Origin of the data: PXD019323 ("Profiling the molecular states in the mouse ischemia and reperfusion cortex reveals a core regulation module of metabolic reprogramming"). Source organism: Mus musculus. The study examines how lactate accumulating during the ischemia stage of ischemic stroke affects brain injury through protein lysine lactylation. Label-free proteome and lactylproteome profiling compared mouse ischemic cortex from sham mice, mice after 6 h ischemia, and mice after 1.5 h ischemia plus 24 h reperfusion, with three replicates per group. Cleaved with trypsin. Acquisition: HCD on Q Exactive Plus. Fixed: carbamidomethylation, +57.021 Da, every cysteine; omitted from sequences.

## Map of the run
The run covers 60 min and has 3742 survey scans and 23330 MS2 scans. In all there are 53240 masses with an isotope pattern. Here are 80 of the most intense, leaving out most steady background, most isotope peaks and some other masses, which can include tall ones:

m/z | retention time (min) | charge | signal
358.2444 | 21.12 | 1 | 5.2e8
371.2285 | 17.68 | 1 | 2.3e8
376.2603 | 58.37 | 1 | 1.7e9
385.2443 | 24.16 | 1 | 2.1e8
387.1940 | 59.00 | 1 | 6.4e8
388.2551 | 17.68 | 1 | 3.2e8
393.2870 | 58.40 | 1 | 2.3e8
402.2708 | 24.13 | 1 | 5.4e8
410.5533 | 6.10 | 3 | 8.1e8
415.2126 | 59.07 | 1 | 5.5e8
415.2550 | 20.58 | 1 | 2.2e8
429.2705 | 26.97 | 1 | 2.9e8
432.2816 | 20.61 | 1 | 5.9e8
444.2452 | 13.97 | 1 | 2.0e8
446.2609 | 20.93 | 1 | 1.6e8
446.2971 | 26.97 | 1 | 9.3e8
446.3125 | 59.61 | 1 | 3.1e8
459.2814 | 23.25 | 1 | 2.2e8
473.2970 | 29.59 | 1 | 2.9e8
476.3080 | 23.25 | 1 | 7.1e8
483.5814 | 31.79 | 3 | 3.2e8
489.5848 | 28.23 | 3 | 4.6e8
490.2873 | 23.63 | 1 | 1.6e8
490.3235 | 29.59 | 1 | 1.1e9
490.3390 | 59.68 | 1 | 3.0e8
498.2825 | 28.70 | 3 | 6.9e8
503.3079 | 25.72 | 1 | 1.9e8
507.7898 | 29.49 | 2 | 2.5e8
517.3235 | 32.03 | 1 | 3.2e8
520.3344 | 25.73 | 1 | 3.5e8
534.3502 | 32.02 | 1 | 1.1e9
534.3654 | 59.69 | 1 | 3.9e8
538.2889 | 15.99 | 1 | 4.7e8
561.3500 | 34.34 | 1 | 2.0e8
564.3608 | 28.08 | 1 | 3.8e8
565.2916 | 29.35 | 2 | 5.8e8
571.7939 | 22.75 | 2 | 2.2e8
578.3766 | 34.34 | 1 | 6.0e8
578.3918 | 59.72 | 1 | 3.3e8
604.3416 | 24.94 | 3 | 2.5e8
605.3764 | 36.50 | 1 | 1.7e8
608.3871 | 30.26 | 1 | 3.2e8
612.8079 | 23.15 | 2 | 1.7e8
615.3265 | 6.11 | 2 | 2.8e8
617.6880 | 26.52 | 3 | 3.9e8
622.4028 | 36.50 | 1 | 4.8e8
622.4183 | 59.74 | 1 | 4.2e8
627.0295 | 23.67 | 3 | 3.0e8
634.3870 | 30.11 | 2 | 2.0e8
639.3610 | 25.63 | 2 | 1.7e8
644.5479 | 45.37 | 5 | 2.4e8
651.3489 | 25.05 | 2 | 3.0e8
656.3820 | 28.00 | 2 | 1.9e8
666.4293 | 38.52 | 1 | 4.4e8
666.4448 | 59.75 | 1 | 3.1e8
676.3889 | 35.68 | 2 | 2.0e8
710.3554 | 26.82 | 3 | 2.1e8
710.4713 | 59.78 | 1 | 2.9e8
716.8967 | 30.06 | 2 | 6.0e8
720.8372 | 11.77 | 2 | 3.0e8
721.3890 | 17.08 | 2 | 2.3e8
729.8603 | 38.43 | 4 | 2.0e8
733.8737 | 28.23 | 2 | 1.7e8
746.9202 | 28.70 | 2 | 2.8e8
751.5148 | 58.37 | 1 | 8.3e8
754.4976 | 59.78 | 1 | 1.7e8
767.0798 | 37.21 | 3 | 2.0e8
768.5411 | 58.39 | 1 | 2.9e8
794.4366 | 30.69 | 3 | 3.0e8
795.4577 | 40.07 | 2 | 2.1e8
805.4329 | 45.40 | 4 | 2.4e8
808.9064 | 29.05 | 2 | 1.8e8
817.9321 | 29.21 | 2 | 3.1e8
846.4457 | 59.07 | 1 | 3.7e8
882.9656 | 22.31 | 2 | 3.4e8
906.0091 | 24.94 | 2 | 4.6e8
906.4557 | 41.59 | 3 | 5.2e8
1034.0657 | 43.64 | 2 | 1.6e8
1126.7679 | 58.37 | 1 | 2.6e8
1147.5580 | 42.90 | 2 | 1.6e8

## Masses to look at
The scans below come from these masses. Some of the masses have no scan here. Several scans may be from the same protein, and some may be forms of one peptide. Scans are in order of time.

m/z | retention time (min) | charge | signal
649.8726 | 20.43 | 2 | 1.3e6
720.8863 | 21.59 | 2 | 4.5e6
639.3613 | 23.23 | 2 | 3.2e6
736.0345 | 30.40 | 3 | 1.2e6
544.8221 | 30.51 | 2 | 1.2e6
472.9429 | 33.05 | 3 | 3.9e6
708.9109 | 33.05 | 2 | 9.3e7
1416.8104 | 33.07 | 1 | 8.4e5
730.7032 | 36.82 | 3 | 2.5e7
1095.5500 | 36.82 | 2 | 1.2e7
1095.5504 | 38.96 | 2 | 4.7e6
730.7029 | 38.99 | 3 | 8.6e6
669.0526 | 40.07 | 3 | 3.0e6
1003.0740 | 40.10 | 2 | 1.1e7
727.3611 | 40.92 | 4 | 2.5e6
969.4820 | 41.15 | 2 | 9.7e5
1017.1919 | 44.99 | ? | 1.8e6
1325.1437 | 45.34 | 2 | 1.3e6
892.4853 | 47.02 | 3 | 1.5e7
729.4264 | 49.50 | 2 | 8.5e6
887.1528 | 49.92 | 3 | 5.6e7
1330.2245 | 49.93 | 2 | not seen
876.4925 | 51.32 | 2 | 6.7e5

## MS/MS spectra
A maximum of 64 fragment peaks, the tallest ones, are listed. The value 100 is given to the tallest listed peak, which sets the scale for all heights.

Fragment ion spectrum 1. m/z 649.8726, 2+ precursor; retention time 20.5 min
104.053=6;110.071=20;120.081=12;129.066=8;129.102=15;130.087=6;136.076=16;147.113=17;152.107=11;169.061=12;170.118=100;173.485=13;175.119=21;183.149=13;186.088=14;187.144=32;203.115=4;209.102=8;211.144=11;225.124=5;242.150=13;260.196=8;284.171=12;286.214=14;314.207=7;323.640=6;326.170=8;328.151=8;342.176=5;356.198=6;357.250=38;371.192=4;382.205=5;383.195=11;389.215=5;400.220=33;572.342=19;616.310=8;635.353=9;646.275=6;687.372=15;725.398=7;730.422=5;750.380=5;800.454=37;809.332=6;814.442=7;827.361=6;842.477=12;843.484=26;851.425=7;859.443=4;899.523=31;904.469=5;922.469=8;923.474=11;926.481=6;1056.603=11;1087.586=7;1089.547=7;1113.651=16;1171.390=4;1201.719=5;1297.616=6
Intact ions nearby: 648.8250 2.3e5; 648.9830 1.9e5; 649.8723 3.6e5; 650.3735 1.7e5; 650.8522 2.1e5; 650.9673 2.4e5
Marked peaks: y1-H2O (129.102), y1-NH3 (130.087), y1 (147.113), b2-NH3 (169.061), b2 (186.088), y2 (260.196), y3 (357.250), b3-NH3 (383.195), b3 (400.220), y6 (572.342), y7 (687.372), y8 (800.454), y9 (899.523), y10 (1113.651)
Peptide matches:
- GQK(hib)VLDSGAPIK (probable)
Source protein: ATP synthase F(1) complex catalytic subunit beta, mitochondrial (Atp5f1b, P56480)

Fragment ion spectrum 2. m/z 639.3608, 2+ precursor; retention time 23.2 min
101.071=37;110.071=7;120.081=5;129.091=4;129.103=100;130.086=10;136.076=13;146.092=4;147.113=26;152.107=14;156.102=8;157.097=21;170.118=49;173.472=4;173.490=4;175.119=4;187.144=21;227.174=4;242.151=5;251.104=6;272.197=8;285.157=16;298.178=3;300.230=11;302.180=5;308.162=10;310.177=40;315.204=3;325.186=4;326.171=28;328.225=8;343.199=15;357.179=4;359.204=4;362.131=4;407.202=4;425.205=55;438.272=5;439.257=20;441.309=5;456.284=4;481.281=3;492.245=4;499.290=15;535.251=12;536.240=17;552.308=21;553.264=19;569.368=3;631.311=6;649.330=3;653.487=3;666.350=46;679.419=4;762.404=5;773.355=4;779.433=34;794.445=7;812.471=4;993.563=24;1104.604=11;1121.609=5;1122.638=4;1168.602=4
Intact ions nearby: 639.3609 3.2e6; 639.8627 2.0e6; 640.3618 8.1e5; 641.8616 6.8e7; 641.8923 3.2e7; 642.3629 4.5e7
Marked peaks: immonium Q (101.071), a2 (129.103), y1-NH3 (130.086), immonium Y (136.076), y1 (147.113), b2 (157.097), int IL (227.174), int LQ (242.151), b3 (285.157), b5-NH3++ (298.178), int K(hib)I-CO (300.230), y2 (310.177), int QK(hib)-CO (315.204), int K(hib)I (328.225), int QK(hib) (343.199), int LQD (357.179), y3 (425.205), int K(hib)IL (441.309), int QK(hib)I (456.284), b4-H2O (481.281), b4 (499.290), y4-H2O (535.251), y4-NH3 (536.240), y8-H2O++ (552.308), y4 (553.264), int QK(hib)IL (569.368), y5 (666.350), y6-NH3 (762.404), y6 (779.433), y7 (993.563), y8-NH3 (1104.604)
Peptide matches:
- GVQK(hib)ILQDYK (probable)
Source protein: ATP synthase F(1) complex catalytic subunit beta, mitochondrial (Atp5f1b, P56480)

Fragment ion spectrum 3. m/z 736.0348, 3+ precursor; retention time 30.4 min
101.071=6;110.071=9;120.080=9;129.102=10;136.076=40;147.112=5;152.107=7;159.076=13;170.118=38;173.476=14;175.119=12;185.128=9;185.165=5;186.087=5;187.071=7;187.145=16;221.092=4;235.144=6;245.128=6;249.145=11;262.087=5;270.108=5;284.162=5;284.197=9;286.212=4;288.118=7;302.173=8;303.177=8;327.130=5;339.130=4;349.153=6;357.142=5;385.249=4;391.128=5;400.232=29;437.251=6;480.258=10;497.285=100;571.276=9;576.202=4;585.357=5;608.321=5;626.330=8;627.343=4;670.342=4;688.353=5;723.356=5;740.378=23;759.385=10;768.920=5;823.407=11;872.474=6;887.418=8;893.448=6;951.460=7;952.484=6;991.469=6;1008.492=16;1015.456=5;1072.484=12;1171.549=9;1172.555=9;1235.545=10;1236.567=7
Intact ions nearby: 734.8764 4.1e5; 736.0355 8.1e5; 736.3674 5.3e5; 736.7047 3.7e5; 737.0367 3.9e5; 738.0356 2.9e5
Marked peaks: immonium Q (101.071), immonium Y (136.076), a2 (159.076), y1 (175.119), int AL (185.128), int GQ (186.087), b2 (187.071), int YG (221.092), y5++ (249.145), int M(ox)N (262.087), b3-H2O (270.108), int SK(hib)-H2O (284.162), int VAL (284.197), b3 (288.118), int SK(hib) (302.173), y3 (303.177), int YGQ (349.153), b4-H2O (357.142), int M(ox)NE (391.128), y4 (400.232), y5-NH3 (480.258), y5 (497.285), b5-H2O (571.276), y6-H2O (608.321), y6 (626.330), b6-H2O (670.342), b6 (688.353), y7 (740.378), b7 (759.385), y8-CH4SO (823.407), b8 (872.474), y8 (887.418), y17-NH3++ (951.460), y10-CH4SO (1008.492), y9 (1015.456), y10 (1072.484), y11-CH4SO (1171.549), y11-CH4SO iso1 (1172.555), y11 (1235.545)
Peptide matches:
- DATSK(hib)VALVYGQM(ox)NEPPGAR (probable)
Source protein: ATP synthase F(1) complex catalytic subunit beta, mitochondrial (Atp5f1b, P56480)

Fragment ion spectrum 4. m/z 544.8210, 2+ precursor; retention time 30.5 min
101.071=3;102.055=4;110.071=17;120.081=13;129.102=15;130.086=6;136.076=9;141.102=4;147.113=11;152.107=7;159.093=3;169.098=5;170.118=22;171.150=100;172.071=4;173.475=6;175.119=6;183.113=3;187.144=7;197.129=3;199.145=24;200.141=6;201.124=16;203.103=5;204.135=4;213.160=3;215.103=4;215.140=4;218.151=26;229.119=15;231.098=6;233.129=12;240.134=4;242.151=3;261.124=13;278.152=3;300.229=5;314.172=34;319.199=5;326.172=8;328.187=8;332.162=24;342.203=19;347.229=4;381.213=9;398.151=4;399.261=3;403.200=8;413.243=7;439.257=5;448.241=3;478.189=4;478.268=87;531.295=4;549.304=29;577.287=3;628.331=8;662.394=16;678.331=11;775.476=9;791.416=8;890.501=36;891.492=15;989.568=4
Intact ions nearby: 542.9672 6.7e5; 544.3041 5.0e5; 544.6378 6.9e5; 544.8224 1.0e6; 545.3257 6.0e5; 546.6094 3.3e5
Marked peaks: y1-H2O (129.102), y1-NH3 (130.086), immonium Y (136.076), int AP-CO (141.102), y1 (147.113), int AP (169.098), a2 (171.150), b2 (199.145), y2-H2O (200.141), y2-NH3 (201.124), int VD (215.103), y2 (218.151), int DL (229.119), int PY-CO (233.129), int PY (261.124), b3 (314.172), int VDL (328.187), int APY (332.162), int DLL (342.203), y3 (381.213), int APYA (403.200), int DLLA (413.243), y4 (478.268), y5 (549.304), y6 (662.394), y7 (775.476), y8 (890.501), y9 (989.568)
Peptide matches:
- VVDLLAPYAK (confident)
Source protein: ATP synthase F(1) complex catalytic subunit beta, mitochondrial (Atp5f1b, P56480)

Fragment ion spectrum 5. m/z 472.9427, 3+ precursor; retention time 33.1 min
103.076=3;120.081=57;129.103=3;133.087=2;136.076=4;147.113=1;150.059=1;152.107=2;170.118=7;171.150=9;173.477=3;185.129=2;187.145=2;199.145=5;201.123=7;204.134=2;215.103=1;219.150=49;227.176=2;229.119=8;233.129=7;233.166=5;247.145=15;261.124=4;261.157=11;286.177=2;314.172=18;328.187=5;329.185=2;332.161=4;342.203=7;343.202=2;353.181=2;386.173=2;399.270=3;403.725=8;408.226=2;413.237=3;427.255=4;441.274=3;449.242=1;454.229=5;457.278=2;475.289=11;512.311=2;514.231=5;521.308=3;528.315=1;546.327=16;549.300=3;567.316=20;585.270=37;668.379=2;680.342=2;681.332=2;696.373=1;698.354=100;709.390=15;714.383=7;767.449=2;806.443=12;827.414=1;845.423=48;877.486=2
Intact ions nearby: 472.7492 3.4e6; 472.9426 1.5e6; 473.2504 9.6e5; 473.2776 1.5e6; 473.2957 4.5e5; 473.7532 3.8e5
Relative to scan 4, this peptide measures about 328.18 Da heavier. The peaks in common include that scan's b2, b3 and y1. Shifted by that mass: scan 4's y2 to 546.327 (y5 here), y3 to 709.390 (y6 here), y4 to 806.443 (y7 here), y5 to 877.486 (y8 here).
Marked peaks: y1-H2O (129.103), immonium Y (136.076), y1 (147.113), a2 (171.150), b2 (199.145), y2 (204.134), y3 (261.157), a3 (286.177), b3 (314.172), int VDL (328.187), int K(hib)GG (329.185), int APY (332.161), int DLL (342.203), y7++ (403.725), b4 (427.255), int VDLL (441.274), int YAK(hib) (449.242), y4-H2O (457.278), y4 (475.289), y5 (546.327), y6 (709.390), y7 (806.443), y8 (877.486)
Peptide matches:
- VVDLLAPYAK(hib)GGK (probable)
Source protein: ATP synthase F(1) complex catalytic subunit beta, mitochondrial (Atp5f1b, P56480)

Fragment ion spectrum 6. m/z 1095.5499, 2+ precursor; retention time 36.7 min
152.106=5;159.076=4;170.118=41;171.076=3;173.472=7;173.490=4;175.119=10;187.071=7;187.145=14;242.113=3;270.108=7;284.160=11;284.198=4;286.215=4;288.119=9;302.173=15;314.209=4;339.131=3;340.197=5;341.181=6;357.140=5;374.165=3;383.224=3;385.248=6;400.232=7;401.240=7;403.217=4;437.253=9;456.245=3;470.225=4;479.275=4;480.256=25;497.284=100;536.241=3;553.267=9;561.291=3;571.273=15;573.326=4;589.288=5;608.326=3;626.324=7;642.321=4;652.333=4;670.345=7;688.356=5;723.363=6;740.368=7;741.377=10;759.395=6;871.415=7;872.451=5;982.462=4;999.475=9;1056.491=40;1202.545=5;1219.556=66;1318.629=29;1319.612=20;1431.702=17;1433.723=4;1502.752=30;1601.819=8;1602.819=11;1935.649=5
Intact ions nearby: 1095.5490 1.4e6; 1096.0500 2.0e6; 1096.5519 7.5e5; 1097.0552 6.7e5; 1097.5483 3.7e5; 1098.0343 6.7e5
Compared with scan 3, this peptide measures about 16.00 Da lighter. Recurring here: scan 3's b3, b6, b7, y1, y4, y5, y6 and y7. Shifted by that mass: that scan's y8 to 871.415, y9 to 999.475, y10 to 1056.491, y11 to 1219.556.
Marked peaks: a2 (159.076), y1 (175.119), b2 (187.071), b3-H2O (270.108), int SK(hib)-H2O (284.160), int VAL (284.198), int K(hib)V-CO (286.215), b3 (288.119), int SK(hib) (302.173), int K(hib)V (314.209), b4-H2O (357.140), int K(hib)VA (385.248), y4 (400.232), int SK(hib)V (401.240), int TSK(hib) (403.217), y5-NH3 (480.256), y5 (497.284), a5 (561.291), b5-H2O (571.273), b5 (589.288), y6-H2O (608.326), y6 (626.324), b6-H2O (670.345), b6 (688.356), y7 (740.368), b7-H2O (741.377), b7 (759.395), y8 (871.415), y9 (999.475), y10 (1056.491), y11-NH3 (1202.545), y11 (1219.556), y12 (1318.629), y13 (1431.702), b13-NH3 (1433.723), y14 (1502.752), y15 (1601.819), y15 iso1 (1602.819)
Peptide matches:
- DATSK(hib)VALVYGQMNEPPGAR (probable)
Source protein: ATP synthase F(1) complex catalytic subunit beta, mitochondrial (Atp5f1b, P56480)

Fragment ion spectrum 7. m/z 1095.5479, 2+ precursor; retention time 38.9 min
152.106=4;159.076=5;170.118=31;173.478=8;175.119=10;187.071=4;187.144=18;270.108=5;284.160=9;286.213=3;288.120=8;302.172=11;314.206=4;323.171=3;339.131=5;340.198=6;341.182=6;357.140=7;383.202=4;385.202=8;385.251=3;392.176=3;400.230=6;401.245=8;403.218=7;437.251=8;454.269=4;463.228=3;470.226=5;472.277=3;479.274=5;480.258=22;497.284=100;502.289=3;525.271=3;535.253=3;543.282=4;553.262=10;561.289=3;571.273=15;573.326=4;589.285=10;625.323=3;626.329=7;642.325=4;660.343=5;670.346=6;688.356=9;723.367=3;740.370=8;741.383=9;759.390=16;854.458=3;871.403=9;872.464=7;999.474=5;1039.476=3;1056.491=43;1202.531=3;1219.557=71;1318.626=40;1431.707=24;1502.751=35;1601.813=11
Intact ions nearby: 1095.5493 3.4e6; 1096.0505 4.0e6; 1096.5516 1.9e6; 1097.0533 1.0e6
Same precursor as scan 6, but 2 min later. Recurring here: that scan's y8, y9, y10, y11, y12, y13, y14 and y15.
Marked peaks: a2 (159.076), y1 (175.119), b2 (187.071), b3-H2O (270.108), int SK(hib)-H2O (284.160), int K(hib)V-CO (286.213), b3 (288.120), int SK(hib) (302.172), int K(hib)V (314.206), int PPGA (323.171), b4-H2O (357.140), y4-NH3 (383.202), y4 (400.230), int TSK(hib) (403.218), int SK(hib)VA (472.277), y5-NH3 (480.258), y5 (497.284), int TSK(hib)V (502.289), a5 (561.289), b5-H2O (571.273), b5 (589.285), y6 (626.329), b12++ (660.343), b6-H2O (670.346), b6 (688.356), y7 (740.370), b7-H2O (741.383), b7 (759.390), b8-H2O (854.458), y8 (871.403), y9 (999.474), y10-NH3 (1039.476), y10 (1056.491), y11-NH3 (1202.531), y11 (1219.557), y12 (1318.626), y13 (1431.707), y14 (1502.751), y15 (1601.813)
Peptide matches:
- DATSK(hib)VALVYGQMNEPPGAR (probable)
Source protein: ATP synthase F(1) complex catalytic subunit beta, mitochondrial (Atp5f1b, P56480)

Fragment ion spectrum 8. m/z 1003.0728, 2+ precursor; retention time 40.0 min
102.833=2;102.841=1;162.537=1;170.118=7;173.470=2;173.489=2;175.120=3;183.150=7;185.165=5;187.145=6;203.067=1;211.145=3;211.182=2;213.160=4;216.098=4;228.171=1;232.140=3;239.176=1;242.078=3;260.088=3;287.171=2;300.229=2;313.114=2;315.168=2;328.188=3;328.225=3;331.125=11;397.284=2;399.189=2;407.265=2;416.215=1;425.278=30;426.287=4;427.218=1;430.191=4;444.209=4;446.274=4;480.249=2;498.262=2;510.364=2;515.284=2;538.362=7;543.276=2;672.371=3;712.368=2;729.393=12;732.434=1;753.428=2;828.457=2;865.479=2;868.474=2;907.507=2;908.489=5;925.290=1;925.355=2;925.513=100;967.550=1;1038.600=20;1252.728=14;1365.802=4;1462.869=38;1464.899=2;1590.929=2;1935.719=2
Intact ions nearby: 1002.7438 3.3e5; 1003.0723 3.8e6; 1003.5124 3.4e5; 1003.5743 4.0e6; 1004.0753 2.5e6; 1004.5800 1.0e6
Marked peaks: y1 (175.120), int PI-CO (183.150), a2 (185.165), int DS (203.067), int PI (211.145), b2 (213.160), int SGA (216.098), y2 (232.140), int DSG-H2O (242.078), int DSG (260.088), int IK(hib)-CO (300.229), b3 (328.188), int IK(hib) (328.225), int DSGA (331.125), int PIK(hib) (425.278), y4 (446.274), int PVGPE (480.249), a6 (515.284), int PIK(hib)I (538.362), b6 (543.276), y6 (672.371), y7-NH3 (712.368), y7 (729.393), y8 (828.457), y9-H2O (907.507), y9-NH3 (908.489), y9 (925.513), b9 (967.550), y10 (1038.600), y11 (1252.728), y12 (1365.802), y13 (1462.869), y15 (1590.929)
Peptide matches:
- VLDSGAPIK(hib)IPVGPETLGR (probable)
Source protein: ATP synthase F(1) complex catalytic subunit beta, mitochondrial (Atp5f1b, P56480)

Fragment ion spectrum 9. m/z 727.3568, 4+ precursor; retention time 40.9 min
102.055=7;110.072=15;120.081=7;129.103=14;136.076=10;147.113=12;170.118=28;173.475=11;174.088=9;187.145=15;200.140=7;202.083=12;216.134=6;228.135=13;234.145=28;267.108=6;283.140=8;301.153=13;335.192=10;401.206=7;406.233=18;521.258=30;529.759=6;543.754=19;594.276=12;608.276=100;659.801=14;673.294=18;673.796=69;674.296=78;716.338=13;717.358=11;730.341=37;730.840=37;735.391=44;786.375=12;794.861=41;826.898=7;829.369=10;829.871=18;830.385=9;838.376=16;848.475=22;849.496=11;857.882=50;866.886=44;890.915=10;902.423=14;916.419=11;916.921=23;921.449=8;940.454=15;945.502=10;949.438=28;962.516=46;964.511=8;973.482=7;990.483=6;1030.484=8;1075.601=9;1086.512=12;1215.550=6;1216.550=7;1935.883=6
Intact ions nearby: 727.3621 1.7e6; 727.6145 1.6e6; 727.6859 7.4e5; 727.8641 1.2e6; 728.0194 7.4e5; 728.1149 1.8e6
Marked peaks: immonium E (102.055), immonium H (110.072), y1-H2O (129.103), immonium Y (136.076), y1 (147.113), int IN-CO (200.140), y2-H2O (216.134), int IN (228.135), y2 (234.145), int HE (267.108), y3 (335.192), int K(hib)DA (401.206), y4 (406.233), y5 (521.258), b9++ (543.754), b10++ (608.276), b6 (673.294), b11++ (673.796), b11++ iso1 (674.296), b12++ (730.341), b12++ iso1 (730.840), y6 (735.391), b7 (786.375), b13++ (794.861), b14-H2O++ (829.369), b14-NH3++ (829.871), b14++ (838.376), y7 (848.475), b15-H2O++ (857.882), b15++ (866.886), b16++ (916.419), b16++ iso1 (916.921), a8 (921.449), y8-NH3 (945.502), b8 (949.438), y8 (962.516), y9 (1075.601), b9 (1086.512), b10 (1215.550), b10 iso1 (1216.550)
Peptide matches:
- TREGNDLYHEMIESGVINLK(hib)DATSK (probable)
Source protein: ATP synthase F(1) complex catalytic subunit beta, mitochondrial (Atp5f1b, P56480)

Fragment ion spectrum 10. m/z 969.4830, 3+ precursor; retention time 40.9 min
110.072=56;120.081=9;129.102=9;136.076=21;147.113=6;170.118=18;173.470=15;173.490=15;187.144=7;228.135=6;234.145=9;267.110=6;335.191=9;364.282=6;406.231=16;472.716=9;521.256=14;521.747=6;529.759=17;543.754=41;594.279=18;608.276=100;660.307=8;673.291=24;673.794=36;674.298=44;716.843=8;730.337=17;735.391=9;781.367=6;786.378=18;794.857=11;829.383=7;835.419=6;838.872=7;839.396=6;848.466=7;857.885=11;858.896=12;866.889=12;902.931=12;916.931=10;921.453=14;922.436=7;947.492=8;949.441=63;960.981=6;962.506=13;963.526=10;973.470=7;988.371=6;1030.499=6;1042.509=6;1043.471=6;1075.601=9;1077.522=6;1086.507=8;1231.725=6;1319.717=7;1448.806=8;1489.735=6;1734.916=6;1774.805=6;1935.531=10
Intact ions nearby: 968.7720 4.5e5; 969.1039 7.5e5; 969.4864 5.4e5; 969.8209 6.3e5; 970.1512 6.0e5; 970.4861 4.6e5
Same neutral mass as scan 9, in a different charge state and at about the same time. Recurring here: scan 9's y2, y3, y4, y5, y6, y7, y8 and y9.
Marked peaks: immonium H (110.072), y1-H2O (129.102), immonium Y (136.076), y1 (147.113), int IN (228.135), y2 (234.145), int HE (267.110), y3 (335.191), y4 (406.231), y5 (521.256), b9++ (543.754), b10++ (608.276), b6 (673.291), b11++ (673.794), b11++ iso1 (674.298), b12++ (730.337), y6 (735.391), b7 (786.378), b13++ (794.857), y7 (848.466), b15-H2O++ (857.885), b15++ (866.889), b8 (949.441), y8 (962.506), y9 (1075.601), b19-H2O++ (1077.522), b9 (1086.507)
Peptide matches:
- TREGNDLYHEMIESGVINLK(hib)DATSK (probable)
Source protein: ATP synthase F(1) complex catalytic subunit beta, mitochondrial (Atp5f1b, P56480)

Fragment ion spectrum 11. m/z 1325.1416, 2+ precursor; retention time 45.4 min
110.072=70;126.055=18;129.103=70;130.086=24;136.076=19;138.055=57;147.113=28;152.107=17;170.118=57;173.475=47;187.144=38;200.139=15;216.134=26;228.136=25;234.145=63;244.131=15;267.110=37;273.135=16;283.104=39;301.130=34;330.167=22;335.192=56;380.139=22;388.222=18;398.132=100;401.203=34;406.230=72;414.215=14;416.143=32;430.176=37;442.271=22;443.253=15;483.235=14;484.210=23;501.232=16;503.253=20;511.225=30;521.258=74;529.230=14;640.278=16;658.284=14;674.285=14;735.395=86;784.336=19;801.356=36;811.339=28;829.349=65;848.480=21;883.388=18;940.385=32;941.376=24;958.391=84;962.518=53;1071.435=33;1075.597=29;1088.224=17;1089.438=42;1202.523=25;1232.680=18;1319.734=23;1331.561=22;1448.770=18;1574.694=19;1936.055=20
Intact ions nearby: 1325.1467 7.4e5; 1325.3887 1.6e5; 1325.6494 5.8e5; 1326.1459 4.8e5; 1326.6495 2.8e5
Compared with scan 9, this peptide measures about 257.13 Da lighter. Recurring here: that scan's y2, y3, y4, y5, y6, y7, y8 and y9.
Marked peaks: immonium H (110.072), y1-H2O (129.103), y1-NH3 (130.086), immonium Y (136.076), y1 (147.113), int IN-CO (200.139), y2-H2O (216.134), int IN (228.136), y2 (234.145), int SGV (244.131), int HE (267.110), int YH-CO (273.135), b3-H2O (283.104), int YH (301.130), int K(hib)D (330.167), y3 (335.192), y4-H2O (388.222), b4-H2O (398.132), int K(hib)DA (401.203), y4 (406.230), int LYH (414.215), b4 (416.143), int YHE (430.176), int NLK(hib) (442.271), int LK(hib)D (443.253), a5 (501.232), y5-H2O (503.253), b5-H2O (511.225), y5 (521.258), b5 (529.230), b6-H2O (674.285), y6 (735.395), a7 (801.356), b7-H2O (811.339), b7 (829.349), y7 (848.480), b8-H2O (940.385), b8-NH3 (941.376), b8 (958.391), y8 (962.518), b9-H2O (1071.435), y9 (1075.597), b9 (1089.438), b10 (1202.523), b11 (1331.561), b14 (1574.694)
Peptide matches:
- EGNDLYHEMIESGVINLK(hib)DATSK (probable)
Source protein: ATP synthase F(1) complex catalytic subunit beta, mitochondrial (Atp5f1b, P56480)

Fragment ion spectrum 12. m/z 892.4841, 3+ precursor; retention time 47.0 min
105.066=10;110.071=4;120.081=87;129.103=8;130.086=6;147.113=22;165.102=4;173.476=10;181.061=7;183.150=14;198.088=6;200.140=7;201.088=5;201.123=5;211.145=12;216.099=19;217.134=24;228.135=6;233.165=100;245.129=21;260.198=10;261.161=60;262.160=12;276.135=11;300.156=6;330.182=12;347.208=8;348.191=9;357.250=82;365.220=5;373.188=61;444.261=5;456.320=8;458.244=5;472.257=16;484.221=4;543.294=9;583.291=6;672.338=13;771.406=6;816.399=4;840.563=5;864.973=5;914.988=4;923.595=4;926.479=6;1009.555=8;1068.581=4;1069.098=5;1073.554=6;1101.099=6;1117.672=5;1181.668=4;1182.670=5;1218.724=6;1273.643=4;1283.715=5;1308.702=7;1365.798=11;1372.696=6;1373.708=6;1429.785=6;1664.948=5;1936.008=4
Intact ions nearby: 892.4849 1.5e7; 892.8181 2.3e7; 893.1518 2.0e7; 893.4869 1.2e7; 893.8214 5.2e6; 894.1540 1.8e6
Marked peaks: immonium H (110.071), immonium F (120.081), y1-H2O (129.103), y1-NH3 (130.086), y1 (147.113), int PL-CO (183.150), int SQ-H2O (198.088), int QV-CO (200.140), int AE (201.088), int LS (201.123), int PL (211.145), int SQ (216.099), int PF-CO (217.134), int QV (228.135), a2 (233.165), int PF (245.129), y2 (260.198), b2 (261.161), int FQ (276.135), int VAE (300.156), b3-H2O (330.182), b3 (348.191), y3 (357.250), int QPF (373.188), y4 (456.320), b4-H2O (458.244), int PFQV (472.257), int PFQVA (543.294), int PFQVAE (672.338), y7 (840.563), y15++ (864.973), y8-CH4SO (923.595), y10-CH4SO (1117.672), y10 (1181.668), y10 iso1 (1182.670), y11-CH4SO (1218.724), y12-CH4SO (1365.798), y12 (1429.785), y15-CH4SO (1664.948)
Peptide matches:
- FLSQPFQVAEVFTGHM(ox)GK(hib)LVPLK (possible)
Source protein: ATP synthase F(1) complex catalytic subunit beta, mitochondrial (Atp5f1b, P56480), if the peptide is right

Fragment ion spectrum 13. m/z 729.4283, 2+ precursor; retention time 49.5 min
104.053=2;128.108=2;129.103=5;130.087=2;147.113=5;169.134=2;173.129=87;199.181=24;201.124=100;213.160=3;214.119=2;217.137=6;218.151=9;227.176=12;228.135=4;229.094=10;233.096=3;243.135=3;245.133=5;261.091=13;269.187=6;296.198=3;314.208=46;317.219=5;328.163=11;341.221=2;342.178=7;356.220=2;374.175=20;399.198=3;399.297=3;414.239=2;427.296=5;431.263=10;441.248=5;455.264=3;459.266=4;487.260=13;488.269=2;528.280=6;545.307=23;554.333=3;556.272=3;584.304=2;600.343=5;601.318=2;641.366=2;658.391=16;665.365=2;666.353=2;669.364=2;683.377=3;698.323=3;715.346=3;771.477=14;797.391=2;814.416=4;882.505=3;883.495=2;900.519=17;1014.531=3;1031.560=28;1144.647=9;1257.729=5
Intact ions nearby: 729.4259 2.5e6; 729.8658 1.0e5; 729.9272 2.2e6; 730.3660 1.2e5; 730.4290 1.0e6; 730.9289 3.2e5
Marked peaks: immonium M (104.053), y1-H2O (129.103), y1-NH3 (130.087), y1 (147.113), a2 (173.129), int LI-CO (199.181), b2 (201.124), int VL (213.160), int NV (214.119), int IM-CO (217.137), y2 (218.151), int LI (227.176), int IN (228.135), int NN (229.094), int ME-CO (233.096), int EL (243.135), int IM (245.133), int ME (261.091), b3-H2O (296.198), b3 (314.208), y3 (317.219), int NNV (328.163), int LIN (341.221), int INN (342.178), int ELI (356.220), int IME (374.175), int NNVA (399.198), a4 (399.297), y4-NH3 (414.239), b4 (427.296), y4 (431.263), int INNV (441.248), int LINN (455.264), int LIME (487.260), y5-NH3 (528.280), y5 (545.307), y6-NH3 (641.366), y6 (658.391), b6-H2O (669.364), y7 (771.477), y8-H2O (882.505), y8-NH3 (883.495), y8 (900.519), y9-NH3 (1014.531), y9 (1031.560), y10 (1144.647), y11 (1257.729)
Peptide matches:
- TVLIMELINNVAK (confident)
Source protein: ATP synthase F(1) complex catalytic subunit beta, mitochondrial (Atp5f1b, P56480)

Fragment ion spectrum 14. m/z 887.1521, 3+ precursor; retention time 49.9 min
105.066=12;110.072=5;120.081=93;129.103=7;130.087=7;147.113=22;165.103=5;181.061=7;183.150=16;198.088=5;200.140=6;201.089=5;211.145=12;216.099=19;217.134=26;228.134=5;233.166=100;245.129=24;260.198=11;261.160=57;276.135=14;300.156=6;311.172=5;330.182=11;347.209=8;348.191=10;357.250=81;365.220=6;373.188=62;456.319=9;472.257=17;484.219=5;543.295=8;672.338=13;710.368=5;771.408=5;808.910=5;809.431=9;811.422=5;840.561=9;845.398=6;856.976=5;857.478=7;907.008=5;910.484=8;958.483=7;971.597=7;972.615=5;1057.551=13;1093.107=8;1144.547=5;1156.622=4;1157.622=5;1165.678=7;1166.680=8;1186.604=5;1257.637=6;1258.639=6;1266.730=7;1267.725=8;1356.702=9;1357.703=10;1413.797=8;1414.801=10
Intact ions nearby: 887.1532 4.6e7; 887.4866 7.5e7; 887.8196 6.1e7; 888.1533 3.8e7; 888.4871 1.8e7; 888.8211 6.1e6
Marked peaks: immonium H (110.072), immonium F (120.081), y1-H2O (129.103), y1-NH3 (130.087), y1 (147.113), int PL-CO (183.150), int SQ-H2O (198.088), int QV-CO (200.140), int AE (201.089), int PL (211.145), int SQ (216.099), int PF-CO (217.134), int QV (228.134), a2 (233.166), int PF (245.129), y2 (260.198), b2 (261.160), int FQ (276.135), int VAE (300.156), b3-H2O (330.182), b3 (348.191), y3 (357.250), int QPF (373.188), y4 (456.319), int PFQV (472.257), int PFQVA (543.295), int PFQVAE (672.338), y7 (840.561), y15++ (856.976), y15++ iso1 (857.478), y8 (971.597), y20++ (1156.622), y10 (1165.678), y10 iso1 (1166.680), y11 (1266.730), y11 iso1 (1267.725), y12 (1413.797), y12 iso1 (1414.801)
Peptide matches:
- FLSQPFQVAEVFTGHMGK(hib)LVPLK (probable)
Source protein: ATP synthase F(1) complex catalytic subunit beta, mitochondrial (Atp5f1b, P56480)

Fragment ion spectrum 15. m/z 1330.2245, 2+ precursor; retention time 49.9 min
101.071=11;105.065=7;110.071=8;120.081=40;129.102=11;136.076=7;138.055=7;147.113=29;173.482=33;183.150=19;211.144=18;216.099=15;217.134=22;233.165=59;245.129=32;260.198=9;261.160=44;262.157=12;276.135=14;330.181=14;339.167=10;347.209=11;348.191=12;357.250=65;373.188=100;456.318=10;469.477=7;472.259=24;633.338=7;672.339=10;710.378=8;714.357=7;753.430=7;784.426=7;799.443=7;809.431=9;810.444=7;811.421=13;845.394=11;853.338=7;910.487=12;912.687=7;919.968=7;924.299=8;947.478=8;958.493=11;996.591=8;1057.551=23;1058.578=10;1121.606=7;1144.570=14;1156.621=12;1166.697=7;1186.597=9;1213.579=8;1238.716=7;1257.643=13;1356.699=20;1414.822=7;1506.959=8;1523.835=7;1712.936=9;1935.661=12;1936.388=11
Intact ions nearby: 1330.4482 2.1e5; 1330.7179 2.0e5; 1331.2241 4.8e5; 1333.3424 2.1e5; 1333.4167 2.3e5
Marked peaks: immonium Q (101.071), immonium H (110.071), immonium F (120.081), y1-H2O (129.102), y1 (147.113), a2 (233.165), y2 (260.198), b2 (261.160), b3-H2O (330.181), b3 (348.191), y3 (357.250), int QPF (373.188), y4 (456.318), int PFQV (472.259), int PFQVAE (672.339), y20++ (1156.621), y15 (1712.936)
Peptide matches:
- FLSQPFQVAEVFTGHMGK(hib)LVPLK (unlikely)
Source protein: ATP synthase F(1) complex catalytic subunit beta, mitochondrial (Atp5f1b, P56480), if the peptide is right

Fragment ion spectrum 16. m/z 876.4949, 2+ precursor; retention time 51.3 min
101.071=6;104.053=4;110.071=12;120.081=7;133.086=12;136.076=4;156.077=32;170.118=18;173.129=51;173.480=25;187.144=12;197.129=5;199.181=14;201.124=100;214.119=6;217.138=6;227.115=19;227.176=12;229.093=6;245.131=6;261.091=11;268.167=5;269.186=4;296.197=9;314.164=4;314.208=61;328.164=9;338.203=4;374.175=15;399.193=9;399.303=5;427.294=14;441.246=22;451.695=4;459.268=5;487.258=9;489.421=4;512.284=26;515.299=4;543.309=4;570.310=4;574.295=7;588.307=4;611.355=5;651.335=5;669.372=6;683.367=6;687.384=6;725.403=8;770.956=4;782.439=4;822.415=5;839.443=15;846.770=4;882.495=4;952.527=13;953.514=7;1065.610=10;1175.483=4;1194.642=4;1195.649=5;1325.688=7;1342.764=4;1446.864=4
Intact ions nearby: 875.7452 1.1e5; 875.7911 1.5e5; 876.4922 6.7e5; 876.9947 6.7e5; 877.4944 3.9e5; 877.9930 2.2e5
Relative to scan 13, this peptide measures about 294.13 Da heavier. Recurring here: scan 13's b2, b3 and b4. Shifted by that mass: scan 13's y1 to 441.246 (y3 here), y2 to 512.284 (y4 here), y3 to 611.355 (y5 here), y4 to 725.403 (y6 here), y5 to 839.443 (y7 here).
Marked peaks: immonium M (104.053), immonium H (110.071), y1 (156.077), a2 (173.129), int LI-CO (199.181), b2 (201.124), int NV (214.119), int IM-CO (217.138), y2 (227.115), int LI (227.176), int NN (229.093), int IM (245.131), int ME (261.091), b3-H2O (296.197), b3 (314.208), int NNV (328.164), int IME (374.175), b4 (427.294), y3 (441.246), int LIME (487.258), y4 (512.284), y5 (611.355), b6-H2O (669.372), b6 (687.384), y6 (725.403), b7-H2O (782.439), y7-NH3 (822.415), y7 (839.443), y8 (952.527), y9 (1065.610), y10 (1194.642), y10 iso1 (1195.649), y11 (1325.688)
Peptide matches:
- TVLIMELINNVAK(hib)AH (probable)
Source protein: ATP synthase F(1) complex catalytic subunit beta, mitochondrial (Atp5f1b, P56480)

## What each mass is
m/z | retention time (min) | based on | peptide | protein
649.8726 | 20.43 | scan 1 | GQK(hib)VLDSGAPIK | Atp5f1b
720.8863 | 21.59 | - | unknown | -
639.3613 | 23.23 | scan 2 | GVQK(hib)ILQDYK | Atp5f1b
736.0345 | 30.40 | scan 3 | DATSK(hib)VALVYGQM(ox)NEPPGAR | Atp5f1b
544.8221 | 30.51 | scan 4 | VVDLLAPYAK | Atp5f1b
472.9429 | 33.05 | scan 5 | VVDLLAPYAK(hib)GGK | Atp5f1b
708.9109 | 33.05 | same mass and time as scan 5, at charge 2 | VVDLLAPYAK(hib)GGK | Atp5f1b
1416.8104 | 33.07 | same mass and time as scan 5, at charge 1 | VVDLLAPYAK(hib)GGK | Atp5f1b
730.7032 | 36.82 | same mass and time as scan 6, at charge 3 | DATSK(hib)VALVYGQMNEPPGAR | Atp5f1b
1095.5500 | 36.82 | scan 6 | DATSK(hib)VALVYGQMNEPPGAR | Atp5f1b
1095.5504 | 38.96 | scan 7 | DATSK(hib)VALVYGQMNEPPGAR | Atp5f1b
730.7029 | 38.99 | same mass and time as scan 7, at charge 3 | DATSK(hib)VALVYGQMNEPPGAR | Atp5f1b
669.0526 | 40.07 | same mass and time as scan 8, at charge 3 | VLDSGAPIK(hib)IPVGPETLGR | Atp5f1b
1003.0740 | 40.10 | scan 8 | VLDSGAPIK(hib)IPVGPETLGR | Atp5f1b
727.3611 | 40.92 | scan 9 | TREGNDLYHEMIESGVINLK(hib)DATSK | Atp5f1b
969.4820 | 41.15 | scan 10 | TREGNDLYHEMIESGVINLK(hib)DATSK | Atp5f1b
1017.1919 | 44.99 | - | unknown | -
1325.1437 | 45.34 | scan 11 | EGNDLYHEMIESGVINLK(hib)DATSK | Atp5f1b
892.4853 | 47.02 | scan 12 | FLSQPFQVAEVFTGHM(ox)GK(hib)LVPLK (only a guess) | Atp5f1b, if the peptide is right
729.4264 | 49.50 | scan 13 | TVLIMELINNVAK | Atp5f1b
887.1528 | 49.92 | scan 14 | FLSQPFQVAEVFTGHMGK(hib)LVPLK | Atp5f1b
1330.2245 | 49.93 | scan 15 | FLSQPFQVAEVFTGHMGK(hib)LVPLK (only a guess) | Atp5f1b, if the peptide is right
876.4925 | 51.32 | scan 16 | TVLIMELINNVAK(hib)AH | Atp5f1b

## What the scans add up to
- Scans 1, 2, 3, 4, 5, 6, 7, 8, 9, 10, 11, 13, 14 and 16: 11 peptides of ATP synthase F(1) complex catalytic subunit beta, mitochondrial (Atp5f1b, P56480). These scans cover residues 122-143, 189-201, 213-227, 240-279, 423-432 and 463-485 of its 529 residues. Scans 12 and 15 may belong here too.